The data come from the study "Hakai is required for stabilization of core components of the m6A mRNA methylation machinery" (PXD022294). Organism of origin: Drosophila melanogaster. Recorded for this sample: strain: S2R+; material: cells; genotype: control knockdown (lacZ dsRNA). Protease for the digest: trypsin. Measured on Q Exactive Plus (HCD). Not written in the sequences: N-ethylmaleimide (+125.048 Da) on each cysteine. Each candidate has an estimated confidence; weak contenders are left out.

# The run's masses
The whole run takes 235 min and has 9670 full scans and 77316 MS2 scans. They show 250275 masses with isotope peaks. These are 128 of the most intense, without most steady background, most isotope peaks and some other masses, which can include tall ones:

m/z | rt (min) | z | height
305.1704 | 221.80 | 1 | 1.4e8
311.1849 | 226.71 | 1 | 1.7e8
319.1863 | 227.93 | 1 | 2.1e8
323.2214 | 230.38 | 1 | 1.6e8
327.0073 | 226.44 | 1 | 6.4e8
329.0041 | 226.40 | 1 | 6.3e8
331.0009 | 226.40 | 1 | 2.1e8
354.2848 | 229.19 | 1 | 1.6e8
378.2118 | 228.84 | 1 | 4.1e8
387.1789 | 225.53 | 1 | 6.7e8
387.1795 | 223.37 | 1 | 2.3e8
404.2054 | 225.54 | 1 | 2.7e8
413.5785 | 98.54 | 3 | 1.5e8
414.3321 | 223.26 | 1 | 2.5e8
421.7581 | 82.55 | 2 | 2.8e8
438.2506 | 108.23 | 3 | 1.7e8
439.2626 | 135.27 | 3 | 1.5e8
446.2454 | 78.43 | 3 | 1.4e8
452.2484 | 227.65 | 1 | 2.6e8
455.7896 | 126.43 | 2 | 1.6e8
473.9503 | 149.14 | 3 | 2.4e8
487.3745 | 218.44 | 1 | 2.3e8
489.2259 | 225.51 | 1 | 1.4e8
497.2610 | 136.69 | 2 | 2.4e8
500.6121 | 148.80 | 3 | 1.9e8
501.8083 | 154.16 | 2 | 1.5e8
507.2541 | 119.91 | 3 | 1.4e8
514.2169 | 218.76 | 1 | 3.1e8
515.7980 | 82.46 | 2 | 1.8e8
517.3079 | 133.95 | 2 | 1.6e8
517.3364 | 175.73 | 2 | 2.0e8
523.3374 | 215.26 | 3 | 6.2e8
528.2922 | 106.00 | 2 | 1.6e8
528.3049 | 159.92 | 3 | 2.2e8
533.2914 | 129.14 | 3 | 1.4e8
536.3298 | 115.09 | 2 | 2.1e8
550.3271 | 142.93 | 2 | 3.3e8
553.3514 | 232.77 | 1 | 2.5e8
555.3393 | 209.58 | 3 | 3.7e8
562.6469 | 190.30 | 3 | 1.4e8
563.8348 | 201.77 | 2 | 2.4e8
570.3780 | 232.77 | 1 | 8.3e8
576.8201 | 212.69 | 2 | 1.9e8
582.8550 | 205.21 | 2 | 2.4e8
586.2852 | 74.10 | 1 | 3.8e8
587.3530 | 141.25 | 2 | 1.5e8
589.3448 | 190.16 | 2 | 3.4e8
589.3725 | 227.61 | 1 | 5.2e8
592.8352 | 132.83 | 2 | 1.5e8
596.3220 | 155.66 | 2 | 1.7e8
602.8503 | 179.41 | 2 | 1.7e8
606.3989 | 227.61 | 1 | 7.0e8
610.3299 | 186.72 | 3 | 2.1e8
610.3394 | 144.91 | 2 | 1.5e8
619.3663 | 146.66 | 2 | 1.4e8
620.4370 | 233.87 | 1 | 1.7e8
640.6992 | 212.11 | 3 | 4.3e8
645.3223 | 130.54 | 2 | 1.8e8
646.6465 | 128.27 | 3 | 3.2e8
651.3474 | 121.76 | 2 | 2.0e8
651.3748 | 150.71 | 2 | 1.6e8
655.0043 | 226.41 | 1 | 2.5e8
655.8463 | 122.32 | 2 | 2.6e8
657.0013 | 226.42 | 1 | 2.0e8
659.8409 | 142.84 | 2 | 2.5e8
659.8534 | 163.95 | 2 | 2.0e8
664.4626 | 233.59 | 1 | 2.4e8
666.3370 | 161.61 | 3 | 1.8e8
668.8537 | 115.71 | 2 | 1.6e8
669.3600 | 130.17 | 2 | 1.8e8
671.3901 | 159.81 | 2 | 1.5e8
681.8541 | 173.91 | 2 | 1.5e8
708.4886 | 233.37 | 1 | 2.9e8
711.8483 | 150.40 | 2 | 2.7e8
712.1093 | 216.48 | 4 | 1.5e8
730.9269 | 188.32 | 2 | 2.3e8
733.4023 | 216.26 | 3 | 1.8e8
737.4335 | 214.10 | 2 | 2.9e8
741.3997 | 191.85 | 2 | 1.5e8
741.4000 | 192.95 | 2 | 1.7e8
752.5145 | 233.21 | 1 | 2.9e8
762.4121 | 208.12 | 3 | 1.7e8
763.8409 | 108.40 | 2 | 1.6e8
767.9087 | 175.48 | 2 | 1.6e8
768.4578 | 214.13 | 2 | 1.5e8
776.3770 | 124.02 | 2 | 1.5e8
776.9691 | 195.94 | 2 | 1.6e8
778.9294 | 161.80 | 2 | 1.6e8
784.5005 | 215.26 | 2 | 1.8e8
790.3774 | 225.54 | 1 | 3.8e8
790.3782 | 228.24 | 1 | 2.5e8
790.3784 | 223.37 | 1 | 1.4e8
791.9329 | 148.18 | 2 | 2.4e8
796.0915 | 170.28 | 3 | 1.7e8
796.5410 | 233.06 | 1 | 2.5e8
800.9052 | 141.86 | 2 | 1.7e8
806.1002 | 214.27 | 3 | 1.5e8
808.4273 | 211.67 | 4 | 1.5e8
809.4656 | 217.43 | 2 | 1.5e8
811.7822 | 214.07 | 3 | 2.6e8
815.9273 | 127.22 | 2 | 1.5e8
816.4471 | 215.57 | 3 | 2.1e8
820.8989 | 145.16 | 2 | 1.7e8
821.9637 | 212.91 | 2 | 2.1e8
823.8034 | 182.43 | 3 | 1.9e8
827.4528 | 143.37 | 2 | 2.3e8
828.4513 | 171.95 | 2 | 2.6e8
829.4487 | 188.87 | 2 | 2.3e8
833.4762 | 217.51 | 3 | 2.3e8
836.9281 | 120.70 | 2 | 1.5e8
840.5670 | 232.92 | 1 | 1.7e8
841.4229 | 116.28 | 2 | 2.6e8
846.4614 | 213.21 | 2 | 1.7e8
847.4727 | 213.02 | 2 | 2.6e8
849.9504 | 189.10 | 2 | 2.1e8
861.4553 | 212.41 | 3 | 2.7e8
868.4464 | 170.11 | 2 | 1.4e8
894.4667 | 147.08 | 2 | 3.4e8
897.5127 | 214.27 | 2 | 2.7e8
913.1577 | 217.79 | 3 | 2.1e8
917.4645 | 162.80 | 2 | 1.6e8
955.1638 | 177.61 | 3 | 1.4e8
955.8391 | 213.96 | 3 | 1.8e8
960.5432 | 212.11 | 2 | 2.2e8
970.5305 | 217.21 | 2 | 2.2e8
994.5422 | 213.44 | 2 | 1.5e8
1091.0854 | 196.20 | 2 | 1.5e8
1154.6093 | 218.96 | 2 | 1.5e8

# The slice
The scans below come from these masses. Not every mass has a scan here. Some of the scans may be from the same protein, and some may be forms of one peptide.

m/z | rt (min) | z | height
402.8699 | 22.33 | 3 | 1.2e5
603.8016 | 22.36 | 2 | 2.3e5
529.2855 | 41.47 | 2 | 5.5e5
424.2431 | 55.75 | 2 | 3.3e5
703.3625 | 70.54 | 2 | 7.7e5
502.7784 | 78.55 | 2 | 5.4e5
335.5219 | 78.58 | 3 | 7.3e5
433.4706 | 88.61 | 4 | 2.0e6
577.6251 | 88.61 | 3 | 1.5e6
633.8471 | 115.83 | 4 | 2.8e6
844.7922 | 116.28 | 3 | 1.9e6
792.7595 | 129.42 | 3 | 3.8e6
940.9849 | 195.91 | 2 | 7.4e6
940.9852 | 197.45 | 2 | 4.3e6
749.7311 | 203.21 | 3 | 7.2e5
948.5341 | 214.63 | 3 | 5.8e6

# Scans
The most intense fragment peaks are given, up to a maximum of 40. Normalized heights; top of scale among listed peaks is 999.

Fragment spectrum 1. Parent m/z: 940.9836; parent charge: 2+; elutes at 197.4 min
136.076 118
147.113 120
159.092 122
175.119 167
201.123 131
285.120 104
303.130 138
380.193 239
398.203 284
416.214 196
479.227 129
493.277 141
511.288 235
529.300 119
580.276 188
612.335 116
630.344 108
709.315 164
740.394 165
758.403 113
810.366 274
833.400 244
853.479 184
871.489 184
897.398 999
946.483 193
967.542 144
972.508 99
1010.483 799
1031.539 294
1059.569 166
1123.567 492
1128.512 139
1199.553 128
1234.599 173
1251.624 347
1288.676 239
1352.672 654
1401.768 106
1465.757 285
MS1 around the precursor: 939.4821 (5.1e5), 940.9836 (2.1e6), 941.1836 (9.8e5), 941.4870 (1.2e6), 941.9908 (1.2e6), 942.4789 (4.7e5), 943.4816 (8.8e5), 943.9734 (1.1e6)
Rank 1: GSASLLTQLISTETNM(+15.99)AK, probability 0.99
Marked peaks: 147.113 = y1, 201.123 = y2-17, 285.120 = b4-18, 303.130 = b4, 398.203 = b5-18, 416.214 = b5, 479.227 = y4, 511.288 = b6-18, 529.300 = b6, 580.276 = y5, 612.335 = b7-18, 630.344 = b7, 709.315 = y6, 740.394 = b8-18, 758.403 = b8, 810.366 = y7, 833.400 = y8-64, 853.479 = b9-18, 871.489 = b9, 897.398 = y8, 946.483 = y9-64, 967.542 = b10-17, 1010.483 = y9, 1059.569 = y10-64, 1123.567 = y10, 1234.599 = y11-17, 1251.624 = y11, 1288.676 = y12-64, 1352.672 = y12, 1401.768 = y13-64, 1465.757 = y13

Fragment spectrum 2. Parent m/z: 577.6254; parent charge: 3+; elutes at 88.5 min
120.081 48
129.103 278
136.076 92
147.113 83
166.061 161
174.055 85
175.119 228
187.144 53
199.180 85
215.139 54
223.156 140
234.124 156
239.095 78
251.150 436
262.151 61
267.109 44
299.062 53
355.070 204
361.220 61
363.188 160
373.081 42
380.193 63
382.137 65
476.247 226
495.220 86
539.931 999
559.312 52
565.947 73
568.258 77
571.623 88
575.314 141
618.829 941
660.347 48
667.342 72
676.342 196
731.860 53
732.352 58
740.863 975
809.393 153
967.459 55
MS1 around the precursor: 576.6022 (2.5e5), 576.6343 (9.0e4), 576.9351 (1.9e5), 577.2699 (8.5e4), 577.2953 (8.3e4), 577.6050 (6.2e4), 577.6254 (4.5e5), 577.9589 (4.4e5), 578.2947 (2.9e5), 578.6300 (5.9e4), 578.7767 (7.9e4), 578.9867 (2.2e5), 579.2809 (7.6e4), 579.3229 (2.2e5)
Rank 1: LHEDIRHYYSLER, probability 0.99
Marked peaks: 136.076 = immonium Y, 175.119 = y1, 223.156 = a2, 251.150 = b2, 267.109 = internal HE, 380.193 = b3, 382.137 = internal HED, 495.220 = b4, 539.931 = y12(3+), 571.623 = p-18(3+), 618.829 = y9(2+), 667.342 = y5, 676.342 = y10(2+), 731.860 = y11-18(2+), 732.352 = y11-17(2+), 740.863 = y11(2+), 809.393 = y12(2+), 967.459 = y7

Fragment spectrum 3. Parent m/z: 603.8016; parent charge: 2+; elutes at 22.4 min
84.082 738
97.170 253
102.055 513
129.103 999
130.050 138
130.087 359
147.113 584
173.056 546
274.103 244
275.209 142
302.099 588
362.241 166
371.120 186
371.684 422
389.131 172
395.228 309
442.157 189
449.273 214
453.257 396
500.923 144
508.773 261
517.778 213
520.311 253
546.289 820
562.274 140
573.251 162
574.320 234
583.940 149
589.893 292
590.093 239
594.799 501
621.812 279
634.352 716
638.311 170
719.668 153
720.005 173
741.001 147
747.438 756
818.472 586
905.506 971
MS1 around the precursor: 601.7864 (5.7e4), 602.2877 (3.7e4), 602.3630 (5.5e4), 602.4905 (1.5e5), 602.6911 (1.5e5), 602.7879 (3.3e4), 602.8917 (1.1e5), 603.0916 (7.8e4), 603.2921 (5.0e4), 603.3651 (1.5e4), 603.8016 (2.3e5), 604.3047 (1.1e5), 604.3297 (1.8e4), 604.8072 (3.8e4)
Rank 1: DGESALNASSKK, probability 0.99
Marked peaks: 84.082 = immonium K-17, 102.055 = immonium E, 129.103 = y1-18, 130.087 = y1-17, 147.113 = y1, 173.056 = b2, 274.103 = a3, 275.209 = y2, 302.099 = b3, 362.241 = y3, 371.120 = b4-18, 389.131 = b4, 442.157 = b5-18, 449.273 = y4, 453.257 = y9(2+), 508.773 = y10-18(2+), 517.778 = y10(2+), 520.311 = y5, 546.289 = y11(2+), 573.251 = b6, 594.799 = p-18(2+), 634.352 = y6, 747.438 = y7, 818.472 = y8, 905.506 = y9

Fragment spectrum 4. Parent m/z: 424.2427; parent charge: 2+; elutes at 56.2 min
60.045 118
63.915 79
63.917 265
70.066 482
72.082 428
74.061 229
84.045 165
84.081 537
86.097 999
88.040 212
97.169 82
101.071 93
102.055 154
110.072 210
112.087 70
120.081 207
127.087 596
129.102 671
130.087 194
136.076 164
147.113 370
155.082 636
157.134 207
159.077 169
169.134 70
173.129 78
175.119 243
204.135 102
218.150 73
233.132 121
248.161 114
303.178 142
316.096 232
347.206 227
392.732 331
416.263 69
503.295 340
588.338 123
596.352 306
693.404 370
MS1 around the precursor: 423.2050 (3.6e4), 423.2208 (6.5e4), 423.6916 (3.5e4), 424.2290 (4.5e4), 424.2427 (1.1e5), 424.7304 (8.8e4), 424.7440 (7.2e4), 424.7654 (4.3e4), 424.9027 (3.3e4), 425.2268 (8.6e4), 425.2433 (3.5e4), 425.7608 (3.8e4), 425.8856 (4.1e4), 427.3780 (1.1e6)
Rank 1: GPPPIPNR, probability 0.85; or another sequence or form, probability 0.15
Marked peaks: 70.066 = immonium P, 86.097 = immonium L/I, 112.087 = immonium R-17, 127.087 = a2, 155.082 = b2, 175.119 = y1, 347.206 = y6(2+), 596.352 = y5, 693.404 = y6

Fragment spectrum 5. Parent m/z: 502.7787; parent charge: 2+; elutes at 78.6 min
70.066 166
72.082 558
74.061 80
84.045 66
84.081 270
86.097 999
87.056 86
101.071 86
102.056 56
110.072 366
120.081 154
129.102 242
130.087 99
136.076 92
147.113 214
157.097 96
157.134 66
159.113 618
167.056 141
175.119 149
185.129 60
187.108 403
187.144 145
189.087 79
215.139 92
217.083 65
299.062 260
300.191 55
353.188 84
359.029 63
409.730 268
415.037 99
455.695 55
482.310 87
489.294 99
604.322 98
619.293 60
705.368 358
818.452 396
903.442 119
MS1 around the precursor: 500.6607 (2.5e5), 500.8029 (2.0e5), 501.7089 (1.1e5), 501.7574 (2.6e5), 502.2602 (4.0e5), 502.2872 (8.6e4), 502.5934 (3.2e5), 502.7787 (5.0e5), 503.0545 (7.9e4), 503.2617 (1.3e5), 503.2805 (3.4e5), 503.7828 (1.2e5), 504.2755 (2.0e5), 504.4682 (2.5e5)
Rank 1: SVITDWKR, probability 0.99
Marked peaks: 72.082 = immonium V, 74.061 = immonium T, 84.081 = immonium K-17, 86.097 = immonium L/I, 159.113 = a2, 175.119 = y1, 187.108 = b2, 187.144 = internal IT-28, 189.087 = internal TD-28, 215.139 = internal IT, 217.083 = internal TD, 300.191 = b3, 353.188 = y5(2+), 409.730 = y6(2+), 489.294 = y3, 604.322 = y4, 705.368 = y5, 818.452 = y6

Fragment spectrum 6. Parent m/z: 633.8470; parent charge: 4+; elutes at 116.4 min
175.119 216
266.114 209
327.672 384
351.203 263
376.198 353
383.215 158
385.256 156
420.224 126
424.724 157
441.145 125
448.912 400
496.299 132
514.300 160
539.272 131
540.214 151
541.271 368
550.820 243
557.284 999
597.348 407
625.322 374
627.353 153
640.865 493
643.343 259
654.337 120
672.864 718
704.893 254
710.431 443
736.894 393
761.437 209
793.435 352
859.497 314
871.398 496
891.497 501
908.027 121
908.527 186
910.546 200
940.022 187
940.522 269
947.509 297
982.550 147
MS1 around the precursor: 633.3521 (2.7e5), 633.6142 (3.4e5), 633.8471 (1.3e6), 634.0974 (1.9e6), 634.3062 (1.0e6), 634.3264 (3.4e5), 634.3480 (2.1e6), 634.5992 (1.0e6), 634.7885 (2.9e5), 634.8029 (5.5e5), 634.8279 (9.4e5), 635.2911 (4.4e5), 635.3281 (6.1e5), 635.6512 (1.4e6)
Rank 1: HPPPAGPPPVIGAPM(+15.99)GPPPPLPNRR, probability 0.90
Marked peaks: 175.119 = y1, 327.672 = b7(2+), 376.198 = b8(2+), 420.224 = internal PPPAG, 424.724 = b9(2+), 448.912 = y12(3+), 539.272 = b6-18, 550.820 = y10(2+), 557.284 = b6, 640.865 = y12-64(2+), 654.337 = b7, 672.864 = y12(2+), 704.893 = y14-64(2+), 736.894 = y14(2+), 761.437 = y15-64(2+), 793.435 = y15(2+), 859.497 = y17-64(2+), 891.497 = y17(2+), 908.027 = y18-64(2+), 908.527 = y18-64(2+) M+1, 940.022 = y18(2+), 940.522 = y18(2+) M+1, 947.509 = b10

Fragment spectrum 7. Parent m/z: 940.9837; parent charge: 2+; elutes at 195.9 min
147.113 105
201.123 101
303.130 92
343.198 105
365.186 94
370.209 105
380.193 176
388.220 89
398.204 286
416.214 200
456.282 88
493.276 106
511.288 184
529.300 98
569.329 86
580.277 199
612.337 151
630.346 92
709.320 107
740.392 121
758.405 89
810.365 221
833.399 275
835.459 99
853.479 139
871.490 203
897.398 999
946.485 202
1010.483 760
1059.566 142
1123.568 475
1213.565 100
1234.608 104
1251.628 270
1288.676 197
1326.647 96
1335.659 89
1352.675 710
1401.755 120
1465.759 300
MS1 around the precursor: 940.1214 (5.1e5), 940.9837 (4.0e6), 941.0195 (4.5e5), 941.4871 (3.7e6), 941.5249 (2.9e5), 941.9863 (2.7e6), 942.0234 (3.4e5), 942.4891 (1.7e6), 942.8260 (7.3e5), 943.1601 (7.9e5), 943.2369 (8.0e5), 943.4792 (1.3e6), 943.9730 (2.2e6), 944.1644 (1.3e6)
Same precursor as scan 1, but 2 min earlier. The peaks in common include that scan's y6, y7, y8, y9, y10, y11, y12 and y13.
Rank 1: GSASLLTQLISTETNM(+15.99)AK, probability 0.99
Marked peaks: 147.113 = y1, 201.123 = y2-17, 303.130 = b4, 343.198 = internal LTQ, 365.186 = y3, 388.220 = a5, 398.204 = b5-18, 416.214 = b5, 456.282 = internal LLTQ, 511.288 = b6-18, 529.300 = b6, 580.277 = y5, 612.337 = b7-18, 630.346 = b7, 709.320 = y6, 740.392 = b8-18, 758.405 = b8, 810.365 = y7, 833.399 = y8-64, 853.479 = b9-18, 871.490 = b9, 897.398 = y8, 946.485 = y9-64, 1010.483 = y9, 1059.566 = y10-64, 1123.568 = y10, 1234.608 = y11-17, 1251.628 = y11, 1288.676 = y12-64, 1335.659 = y12-17, 1352.675 = y12, 1401.755 = y13-64, 1465.759 = y13

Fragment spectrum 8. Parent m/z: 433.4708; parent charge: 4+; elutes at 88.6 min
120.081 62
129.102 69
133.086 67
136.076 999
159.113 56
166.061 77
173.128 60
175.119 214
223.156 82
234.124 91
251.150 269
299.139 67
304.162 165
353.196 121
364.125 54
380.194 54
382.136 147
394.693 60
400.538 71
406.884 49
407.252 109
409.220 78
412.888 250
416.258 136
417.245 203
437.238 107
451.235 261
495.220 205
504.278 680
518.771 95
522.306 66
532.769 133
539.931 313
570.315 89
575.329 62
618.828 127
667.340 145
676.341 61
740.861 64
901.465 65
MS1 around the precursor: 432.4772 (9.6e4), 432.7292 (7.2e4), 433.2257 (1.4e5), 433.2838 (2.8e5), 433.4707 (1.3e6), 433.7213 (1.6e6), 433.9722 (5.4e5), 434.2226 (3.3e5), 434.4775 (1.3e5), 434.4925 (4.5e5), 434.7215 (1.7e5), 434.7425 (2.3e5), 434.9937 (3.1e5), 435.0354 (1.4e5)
The same neutral mass as scan 2, at another charge and at about the same time. Recurring here: scan 2's b3, b4, y1, y5, y9(2+), y10(2+), y11(2+) and y12(3+).
Rank 1: LHEDIRHYYSLER, probability 0.99
Marked peaks: 136.076 = immonium Y, 175.119 = y1, 223.156 = a2, 251.150 = b2, 304.162 = y2, 364.125 = internal HED-18, 380.194 = b3, 382.136 = internal HED, 407.252 = internal IRH, 412.888 = y9(3+), 417.245 = y3, 451.235 = b7(2+), 495.220 = b4, 504.278 = y4, 532.769 = b8(2+), 539.931 = y12(3+), 570.315 = internal IRHY, 618.828 = y9(2+), 667.340 = y5, 676.341 = y10(2+), 740.861 = y11(2+), 901.465 = b7

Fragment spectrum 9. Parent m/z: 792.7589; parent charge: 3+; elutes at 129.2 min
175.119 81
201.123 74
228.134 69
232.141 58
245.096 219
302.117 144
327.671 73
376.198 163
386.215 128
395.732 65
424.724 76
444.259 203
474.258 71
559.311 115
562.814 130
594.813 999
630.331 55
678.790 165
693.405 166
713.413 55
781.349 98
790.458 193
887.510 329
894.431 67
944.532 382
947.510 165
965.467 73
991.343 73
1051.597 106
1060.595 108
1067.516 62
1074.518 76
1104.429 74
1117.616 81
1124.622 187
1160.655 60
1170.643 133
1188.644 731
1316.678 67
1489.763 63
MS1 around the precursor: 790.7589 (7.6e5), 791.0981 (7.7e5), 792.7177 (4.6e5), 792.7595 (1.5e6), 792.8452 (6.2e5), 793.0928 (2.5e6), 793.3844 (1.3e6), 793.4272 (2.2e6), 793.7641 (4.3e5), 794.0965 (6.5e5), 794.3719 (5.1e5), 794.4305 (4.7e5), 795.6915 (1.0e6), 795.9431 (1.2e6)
Relative to scan 6, this peptide measures about 156.10 Da lighter. Shared peaks include scan 6's b7(2+), b8(2+), b9(2+), b10 and y1. Moved by the same mass, divided by the ion's charge: that scan's y12(2+) to 594.813 (y11(2+) here).
Rank 1: HPPPAGPPPVIGAPM(+15.99)GPPPPLPNR, probability 0.99
Marked peaks: 175.119 = y1, 245.096 = internal PM(+15.99), 302.117 = internal PM(+15.99)G, 327.671 = b7(2+), 376.198 = b8(2+), 386.215 = y3, 395.732 = y7(2+), 424.724 = b9(2+), 444.259 = y8(2+), 474.258 = b10(2+), 559.311 = b12(2+), 562.814 = y11-64(2+), 594.813 = y11(2+), 630.331 = y12(2+), 693.405 = y6, 790.458 = y7, 887.510 = y8, 944.532 = y9, 947.510 = b10, 1060.595 = b11, 1117.616 = b12, 1124.622 = y11-64, 1160.655 = a13, 1170.643 = b13-18, 1188.644 = b13, 1316.678 = y13, 1489.763 = b16

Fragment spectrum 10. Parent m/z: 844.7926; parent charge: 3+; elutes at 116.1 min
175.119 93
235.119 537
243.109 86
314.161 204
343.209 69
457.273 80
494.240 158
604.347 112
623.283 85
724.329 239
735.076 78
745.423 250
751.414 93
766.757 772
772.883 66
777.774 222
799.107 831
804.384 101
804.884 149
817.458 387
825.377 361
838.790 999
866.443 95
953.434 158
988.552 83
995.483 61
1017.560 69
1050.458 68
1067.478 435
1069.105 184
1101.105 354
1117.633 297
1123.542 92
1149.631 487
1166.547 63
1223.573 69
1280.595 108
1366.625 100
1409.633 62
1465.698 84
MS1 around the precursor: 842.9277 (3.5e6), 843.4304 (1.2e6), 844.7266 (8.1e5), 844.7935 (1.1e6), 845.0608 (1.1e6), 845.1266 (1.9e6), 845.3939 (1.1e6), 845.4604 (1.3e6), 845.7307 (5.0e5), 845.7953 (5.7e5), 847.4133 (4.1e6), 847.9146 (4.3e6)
Rank 1: HPPPAGPPPVIGAPM(+15.99)GPPPPLPNRR, probability 0.60; or another sequence or form, probability 0.40
Marked peaks: 175.119 = y1, 235.119 = b2, 314.161 = b3-18, 766.757 = y23(3+), 799.107 = y24(3+), 838.790 = p-18(3+), 988.552 = y19(2+), 1069.105 = y22-64(2+), 1101.105 = y22(2+), 1117.633 = y23-64(2+), 1149.631 = y23(2+)
Probable second peptide in the scan: KTQVFFDEQEGGVNQTTESMTR (3+, m/z 844.73): 494.240 = y4, 604.347 = b5, 623.283 = y5, 724.329 = y6, 751.414 = b6, 825.377 = y7, 866.443 = b7, 953.434 = y8, 995.483 = b8, 1067.478 = y9, 1123.542 = b9, 1166.547 = y10, 1223.573 = y11, 1280.595 = y12, 1366.625 = b12, 1409.633 = y13, 1465.698 = b13

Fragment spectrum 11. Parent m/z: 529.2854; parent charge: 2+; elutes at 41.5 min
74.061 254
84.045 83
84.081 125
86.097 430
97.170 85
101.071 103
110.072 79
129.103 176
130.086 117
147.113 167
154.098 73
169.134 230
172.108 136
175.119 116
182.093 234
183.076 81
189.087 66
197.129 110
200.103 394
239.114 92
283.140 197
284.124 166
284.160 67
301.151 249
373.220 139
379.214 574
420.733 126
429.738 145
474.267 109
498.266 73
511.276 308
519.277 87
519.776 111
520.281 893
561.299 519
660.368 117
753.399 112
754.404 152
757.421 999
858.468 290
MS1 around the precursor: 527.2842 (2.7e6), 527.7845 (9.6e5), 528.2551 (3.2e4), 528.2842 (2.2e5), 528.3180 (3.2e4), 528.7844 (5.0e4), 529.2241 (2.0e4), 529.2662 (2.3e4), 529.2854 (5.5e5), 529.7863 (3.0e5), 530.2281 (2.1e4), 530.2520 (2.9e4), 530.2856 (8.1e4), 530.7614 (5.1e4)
Rank 1: QATPVSTPTR, probability 0.99
Marked peaks: 74.061 = immonium T, 84.045 = immonium Q-17, 101.071 = a1, 169.134 = internal PV-28, 172.108 = a2, 175.119 = y1, 182.093 = b2-18, 183.076 = b2-17, 189.087 = internal ST, 197.129 = internal PV, 200.103 = b2, 283.140 = b3-18, 284.124 = b3-17, 284.160 = internal PVS, 301.151 = b3, 373.220 = y3, 379.214 = y7(2+), 420.733 = y8-18(2+), 429.738 = y8(2+), 474.267 = y4, 520.281 = p-18(2+), 561.299 = y5, 660.368 = y6, 757.421 = y7, 858.468 = y8

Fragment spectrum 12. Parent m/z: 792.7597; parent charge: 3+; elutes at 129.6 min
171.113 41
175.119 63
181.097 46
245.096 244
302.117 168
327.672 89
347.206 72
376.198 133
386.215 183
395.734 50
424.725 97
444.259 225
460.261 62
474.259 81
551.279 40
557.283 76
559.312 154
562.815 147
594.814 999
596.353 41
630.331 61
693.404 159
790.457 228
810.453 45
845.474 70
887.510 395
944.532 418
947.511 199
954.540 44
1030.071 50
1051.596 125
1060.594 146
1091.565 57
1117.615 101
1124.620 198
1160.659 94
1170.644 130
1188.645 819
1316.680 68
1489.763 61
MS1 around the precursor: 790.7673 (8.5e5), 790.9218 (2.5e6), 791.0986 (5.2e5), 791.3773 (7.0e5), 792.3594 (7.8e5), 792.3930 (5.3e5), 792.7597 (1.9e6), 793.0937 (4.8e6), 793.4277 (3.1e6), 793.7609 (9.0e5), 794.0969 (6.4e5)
The same precursor as scan 9 and at about the same time. Shared peaks include that scan's y7, y7(2+), y8, y8(2+), y9, y11(2+), y12(2+) and y13.
Rank 1: HPPPAGPPPVIGAPM(+15.99)GPPPPLPNR, probability 0.99
Marked peaks: 171.113 = internal IG, 175.119 = y1, 245.096 = internal PM(+15.99), 302.117 = internal PM(+15.99)G, 327.672 = b7(2+), 347.206 = y6(2+), 376.198 = b8(2+), 386.215 = y3, 395.734 = y7(2+), 424.725 = b9(2+), 444.259 = y8(2+), 474.259 = b10(2+), 557.283 = b6, 559.312 = b12(2+), 562.815 = y11-64(2+), 594.814 = y11(2+), 596.353 = y5, 630.331 = y12(2+), 693.404 = y6, 790.457 = y7, 887.510 = y8, 944.532 = y9, 947.511 = b10, 1060.594 = b11, 1091.565 = y10, 1117.615 = b12, 1124.620 = y11-64, 1160.659 = a13, 1170.644 = b13-18, 1188.645 = b13, 1316.680 = y13, 1489.763 = b16

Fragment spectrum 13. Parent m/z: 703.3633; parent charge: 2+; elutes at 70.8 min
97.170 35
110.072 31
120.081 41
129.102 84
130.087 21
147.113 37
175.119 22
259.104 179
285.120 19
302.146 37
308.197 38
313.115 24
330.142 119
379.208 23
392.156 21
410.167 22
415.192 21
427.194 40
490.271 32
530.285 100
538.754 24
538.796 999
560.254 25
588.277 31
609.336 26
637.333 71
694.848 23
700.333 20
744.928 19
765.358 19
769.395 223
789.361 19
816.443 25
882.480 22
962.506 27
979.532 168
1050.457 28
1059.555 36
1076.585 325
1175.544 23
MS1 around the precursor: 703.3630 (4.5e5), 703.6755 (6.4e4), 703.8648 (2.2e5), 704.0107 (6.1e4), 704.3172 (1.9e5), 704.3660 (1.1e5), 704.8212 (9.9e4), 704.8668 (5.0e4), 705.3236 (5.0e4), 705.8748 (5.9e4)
Rank 1: SGNAPPLPTRPANN, probability 0.90
Marked peaks: 259.104 = b3, 302.146 = a4, 308.197 = internal PPL, 313.115 = b4-17, 330.142 = b4, 410.167 = b5-17, 415.192 = y4, 427.194 = b5, 490.271 = y9(2+), 530.285 = y10-17(2+), 538.796 = y10(2+), 609.336 = a7, 637.333 = b7, 694.848 = p-17(2+), 769.395 = y7, 882.480 = y8, 962.506 = y9-17, 979.532 = y9, 1059.555 = y10-17, 1076.585 = y10

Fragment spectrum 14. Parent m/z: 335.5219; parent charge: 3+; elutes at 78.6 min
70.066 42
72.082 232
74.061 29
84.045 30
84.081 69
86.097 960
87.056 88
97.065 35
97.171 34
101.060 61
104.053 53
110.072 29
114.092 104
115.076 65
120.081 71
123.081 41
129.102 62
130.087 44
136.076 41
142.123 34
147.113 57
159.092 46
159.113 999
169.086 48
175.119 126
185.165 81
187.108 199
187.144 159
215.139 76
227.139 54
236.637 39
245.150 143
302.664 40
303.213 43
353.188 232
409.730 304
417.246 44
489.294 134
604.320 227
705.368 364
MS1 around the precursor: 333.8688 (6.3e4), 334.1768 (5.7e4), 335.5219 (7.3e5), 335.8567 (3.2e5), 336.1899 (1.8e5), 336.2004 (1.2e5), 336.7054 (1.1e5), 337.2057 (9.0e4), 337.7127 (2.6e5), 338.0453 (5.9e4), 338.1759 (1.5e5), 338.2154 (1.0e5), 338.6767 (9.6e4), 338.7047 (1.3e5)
The same neutral mass as scan 5, in a different charge state and at about the same time. Recurring here: scan 5's b2, y1, y3, y4, y5, y5(2+) and y6(2+).
Rank 1: SVITDWKR, probability 0.99
Marked peaks: 72.082 = immonium V, 74.061 = immonium T, 84.081 = immonium K-17, 86.097 = immonium L/I, 159.092 = immonium W, 159.113 = a2, 175.119 = y1, 187.108 = b2, 187.144 = internal IT-28, 215.139 = internal IT, 236.637 = y3-17(2+), 245.150 = y3(2+), 302.664 = y4(2+), 303.213 = y2, 353.188 = y5(2+), 409.730 = y6(2+), 489.294 = y3, 604.320 = y4, 705.368 = y5

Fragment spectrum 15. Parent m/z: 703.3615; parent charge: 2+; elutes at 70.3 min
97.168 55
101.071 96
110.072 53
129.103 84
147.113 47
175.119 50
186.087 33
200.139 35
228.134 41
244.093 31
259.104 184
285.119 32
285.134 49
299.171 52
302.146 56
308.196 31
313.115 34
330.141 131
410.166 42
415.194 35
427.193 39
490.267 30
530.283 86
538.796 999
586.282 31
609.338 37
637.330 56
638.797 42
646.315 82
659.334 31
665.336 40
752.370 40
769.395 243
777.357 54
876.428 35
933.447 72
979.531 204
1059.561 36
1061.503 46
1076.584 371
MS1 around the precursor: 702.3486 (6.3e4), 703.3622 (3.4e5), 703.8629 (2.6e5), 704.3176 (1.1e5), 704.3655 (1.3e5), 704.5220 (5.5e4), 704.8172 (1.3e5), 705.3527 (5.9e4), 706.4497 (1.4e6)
The same precursor as scan 13 and at about the same time. Shared peaks include scan 13's b5, b7, y4, y7, y9, y9(2+), y10 and y10(2+).
Rank 1: SGNAPPLPTRPANN, probability 0.90
Marked peaks: 186.087 = internal NA, 259.104 = b3, 302.146 = a4, 308.196 = internal PPL, 313.115 = b4-17, 330.141 = b4, 410.166 = b5-17, 415.194 = y4, 427.193 = b5, 490.267 = y9(2+), 530.283 = y10-17(2+), 538.796 = y10(2+), 609.338 = a7, 637.330 = b7, 752.370 = y7-17, 769.395 = y7, 979.531 = y9, 1059.561 = y10-17, 1076.584 = y10

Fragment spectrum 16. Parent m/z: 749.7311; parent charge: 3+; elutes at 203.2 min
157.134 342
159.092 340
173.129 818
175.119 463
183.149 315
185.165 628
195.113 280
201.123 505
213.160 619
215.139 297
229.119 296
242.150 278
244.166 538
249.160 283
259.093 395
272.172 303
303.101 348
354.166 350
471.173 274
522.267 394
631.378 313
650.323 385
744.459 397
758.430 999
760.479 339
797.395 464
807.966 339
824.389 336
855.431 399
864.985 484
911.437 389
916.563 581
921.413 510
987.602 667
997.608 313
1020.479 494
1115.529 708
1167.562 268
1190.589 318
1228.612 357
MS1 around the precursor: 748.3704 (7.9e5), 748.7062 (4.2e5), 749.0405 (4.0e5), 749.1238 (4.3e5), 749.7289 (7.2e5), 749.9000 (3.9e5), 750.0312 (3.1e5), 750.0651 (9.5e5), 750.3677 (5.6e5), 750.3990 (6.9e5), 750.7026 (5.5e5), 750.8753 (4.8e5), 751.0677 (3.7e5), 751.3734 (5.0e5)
Rank 1: EELM(+15.99)NVASELQAGVLQFKPK, probability 0.90
Marked peaks: 244.166 = y2, 259.093 = b2, 354.166 = b3-18, 758.430 = y14(2+), 760.479 = y6, 807.966 = y15(2+), 864.985 = y16(2+), 916.563 = y8, 987.602 = y9

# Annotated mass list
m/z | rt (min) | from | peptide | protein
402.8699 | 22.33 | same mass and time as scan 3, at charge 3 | DGESALNASSKK | Synj
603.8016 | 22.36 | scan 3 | DGESALNASSKK | Synj
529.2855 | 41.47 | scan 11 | QATPVSTPTR | Synj
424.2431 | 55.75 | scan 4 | GPPPIPNR | Synj
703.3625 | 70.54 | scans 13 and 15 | SGNAPPLPTRPANN | Synj
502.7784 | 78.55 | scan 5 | SVITDWKR | Nup188
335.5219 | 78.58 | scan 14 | SVITDWKR | Nup188
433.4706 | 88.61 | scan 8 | LHEDIRHYYSLER | Nup188
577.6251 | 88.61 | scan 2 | LHEDIRHYYSLER | Nup188
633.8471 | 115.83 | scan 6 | HPPPAGPPPVIGAPM(+15.99)GPPPPLPNRR | Synj
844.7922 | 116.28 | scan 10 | HPPPAGPPPVIGAPM(+15.99)GPPPPLPNRR (uncertain) | Synj, if the peptide is right
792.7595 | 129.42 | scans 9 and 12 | HPPPAGPPPVIGAPM(+15.99)GPPPPLPNR | Synj
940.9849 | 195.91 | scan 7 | GSASLLTQLISTETNM(+15.99)AK | Nup188
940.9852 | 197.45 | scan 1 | GSASLLTQLISTETNM(+15.99)AK | Nup188
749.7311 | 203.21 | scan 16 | EELM(+15.99)NVASELQAGVLQFKPK | Nup188
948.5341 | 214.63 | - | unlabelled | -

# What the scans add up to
- Scans 1, 2, 5, 7, 8, 14 and 16: 4 peptides of Nucleoporin Nup188 (Nup188, A0A0B4K859). These scans cover residues 7-14, 33-52 and 103-133 of its 1866 residues.
- Scans 3, 4, 6, 9, 11, 12, 13 and 15: 6 peptides of phosphoinositide 5-phosphatase (Synj, Q5U0V7). These scans cover residues 944-955, 1129-1138 and 1172-1218 of its 1218 residues. Scan 10 may belong here too.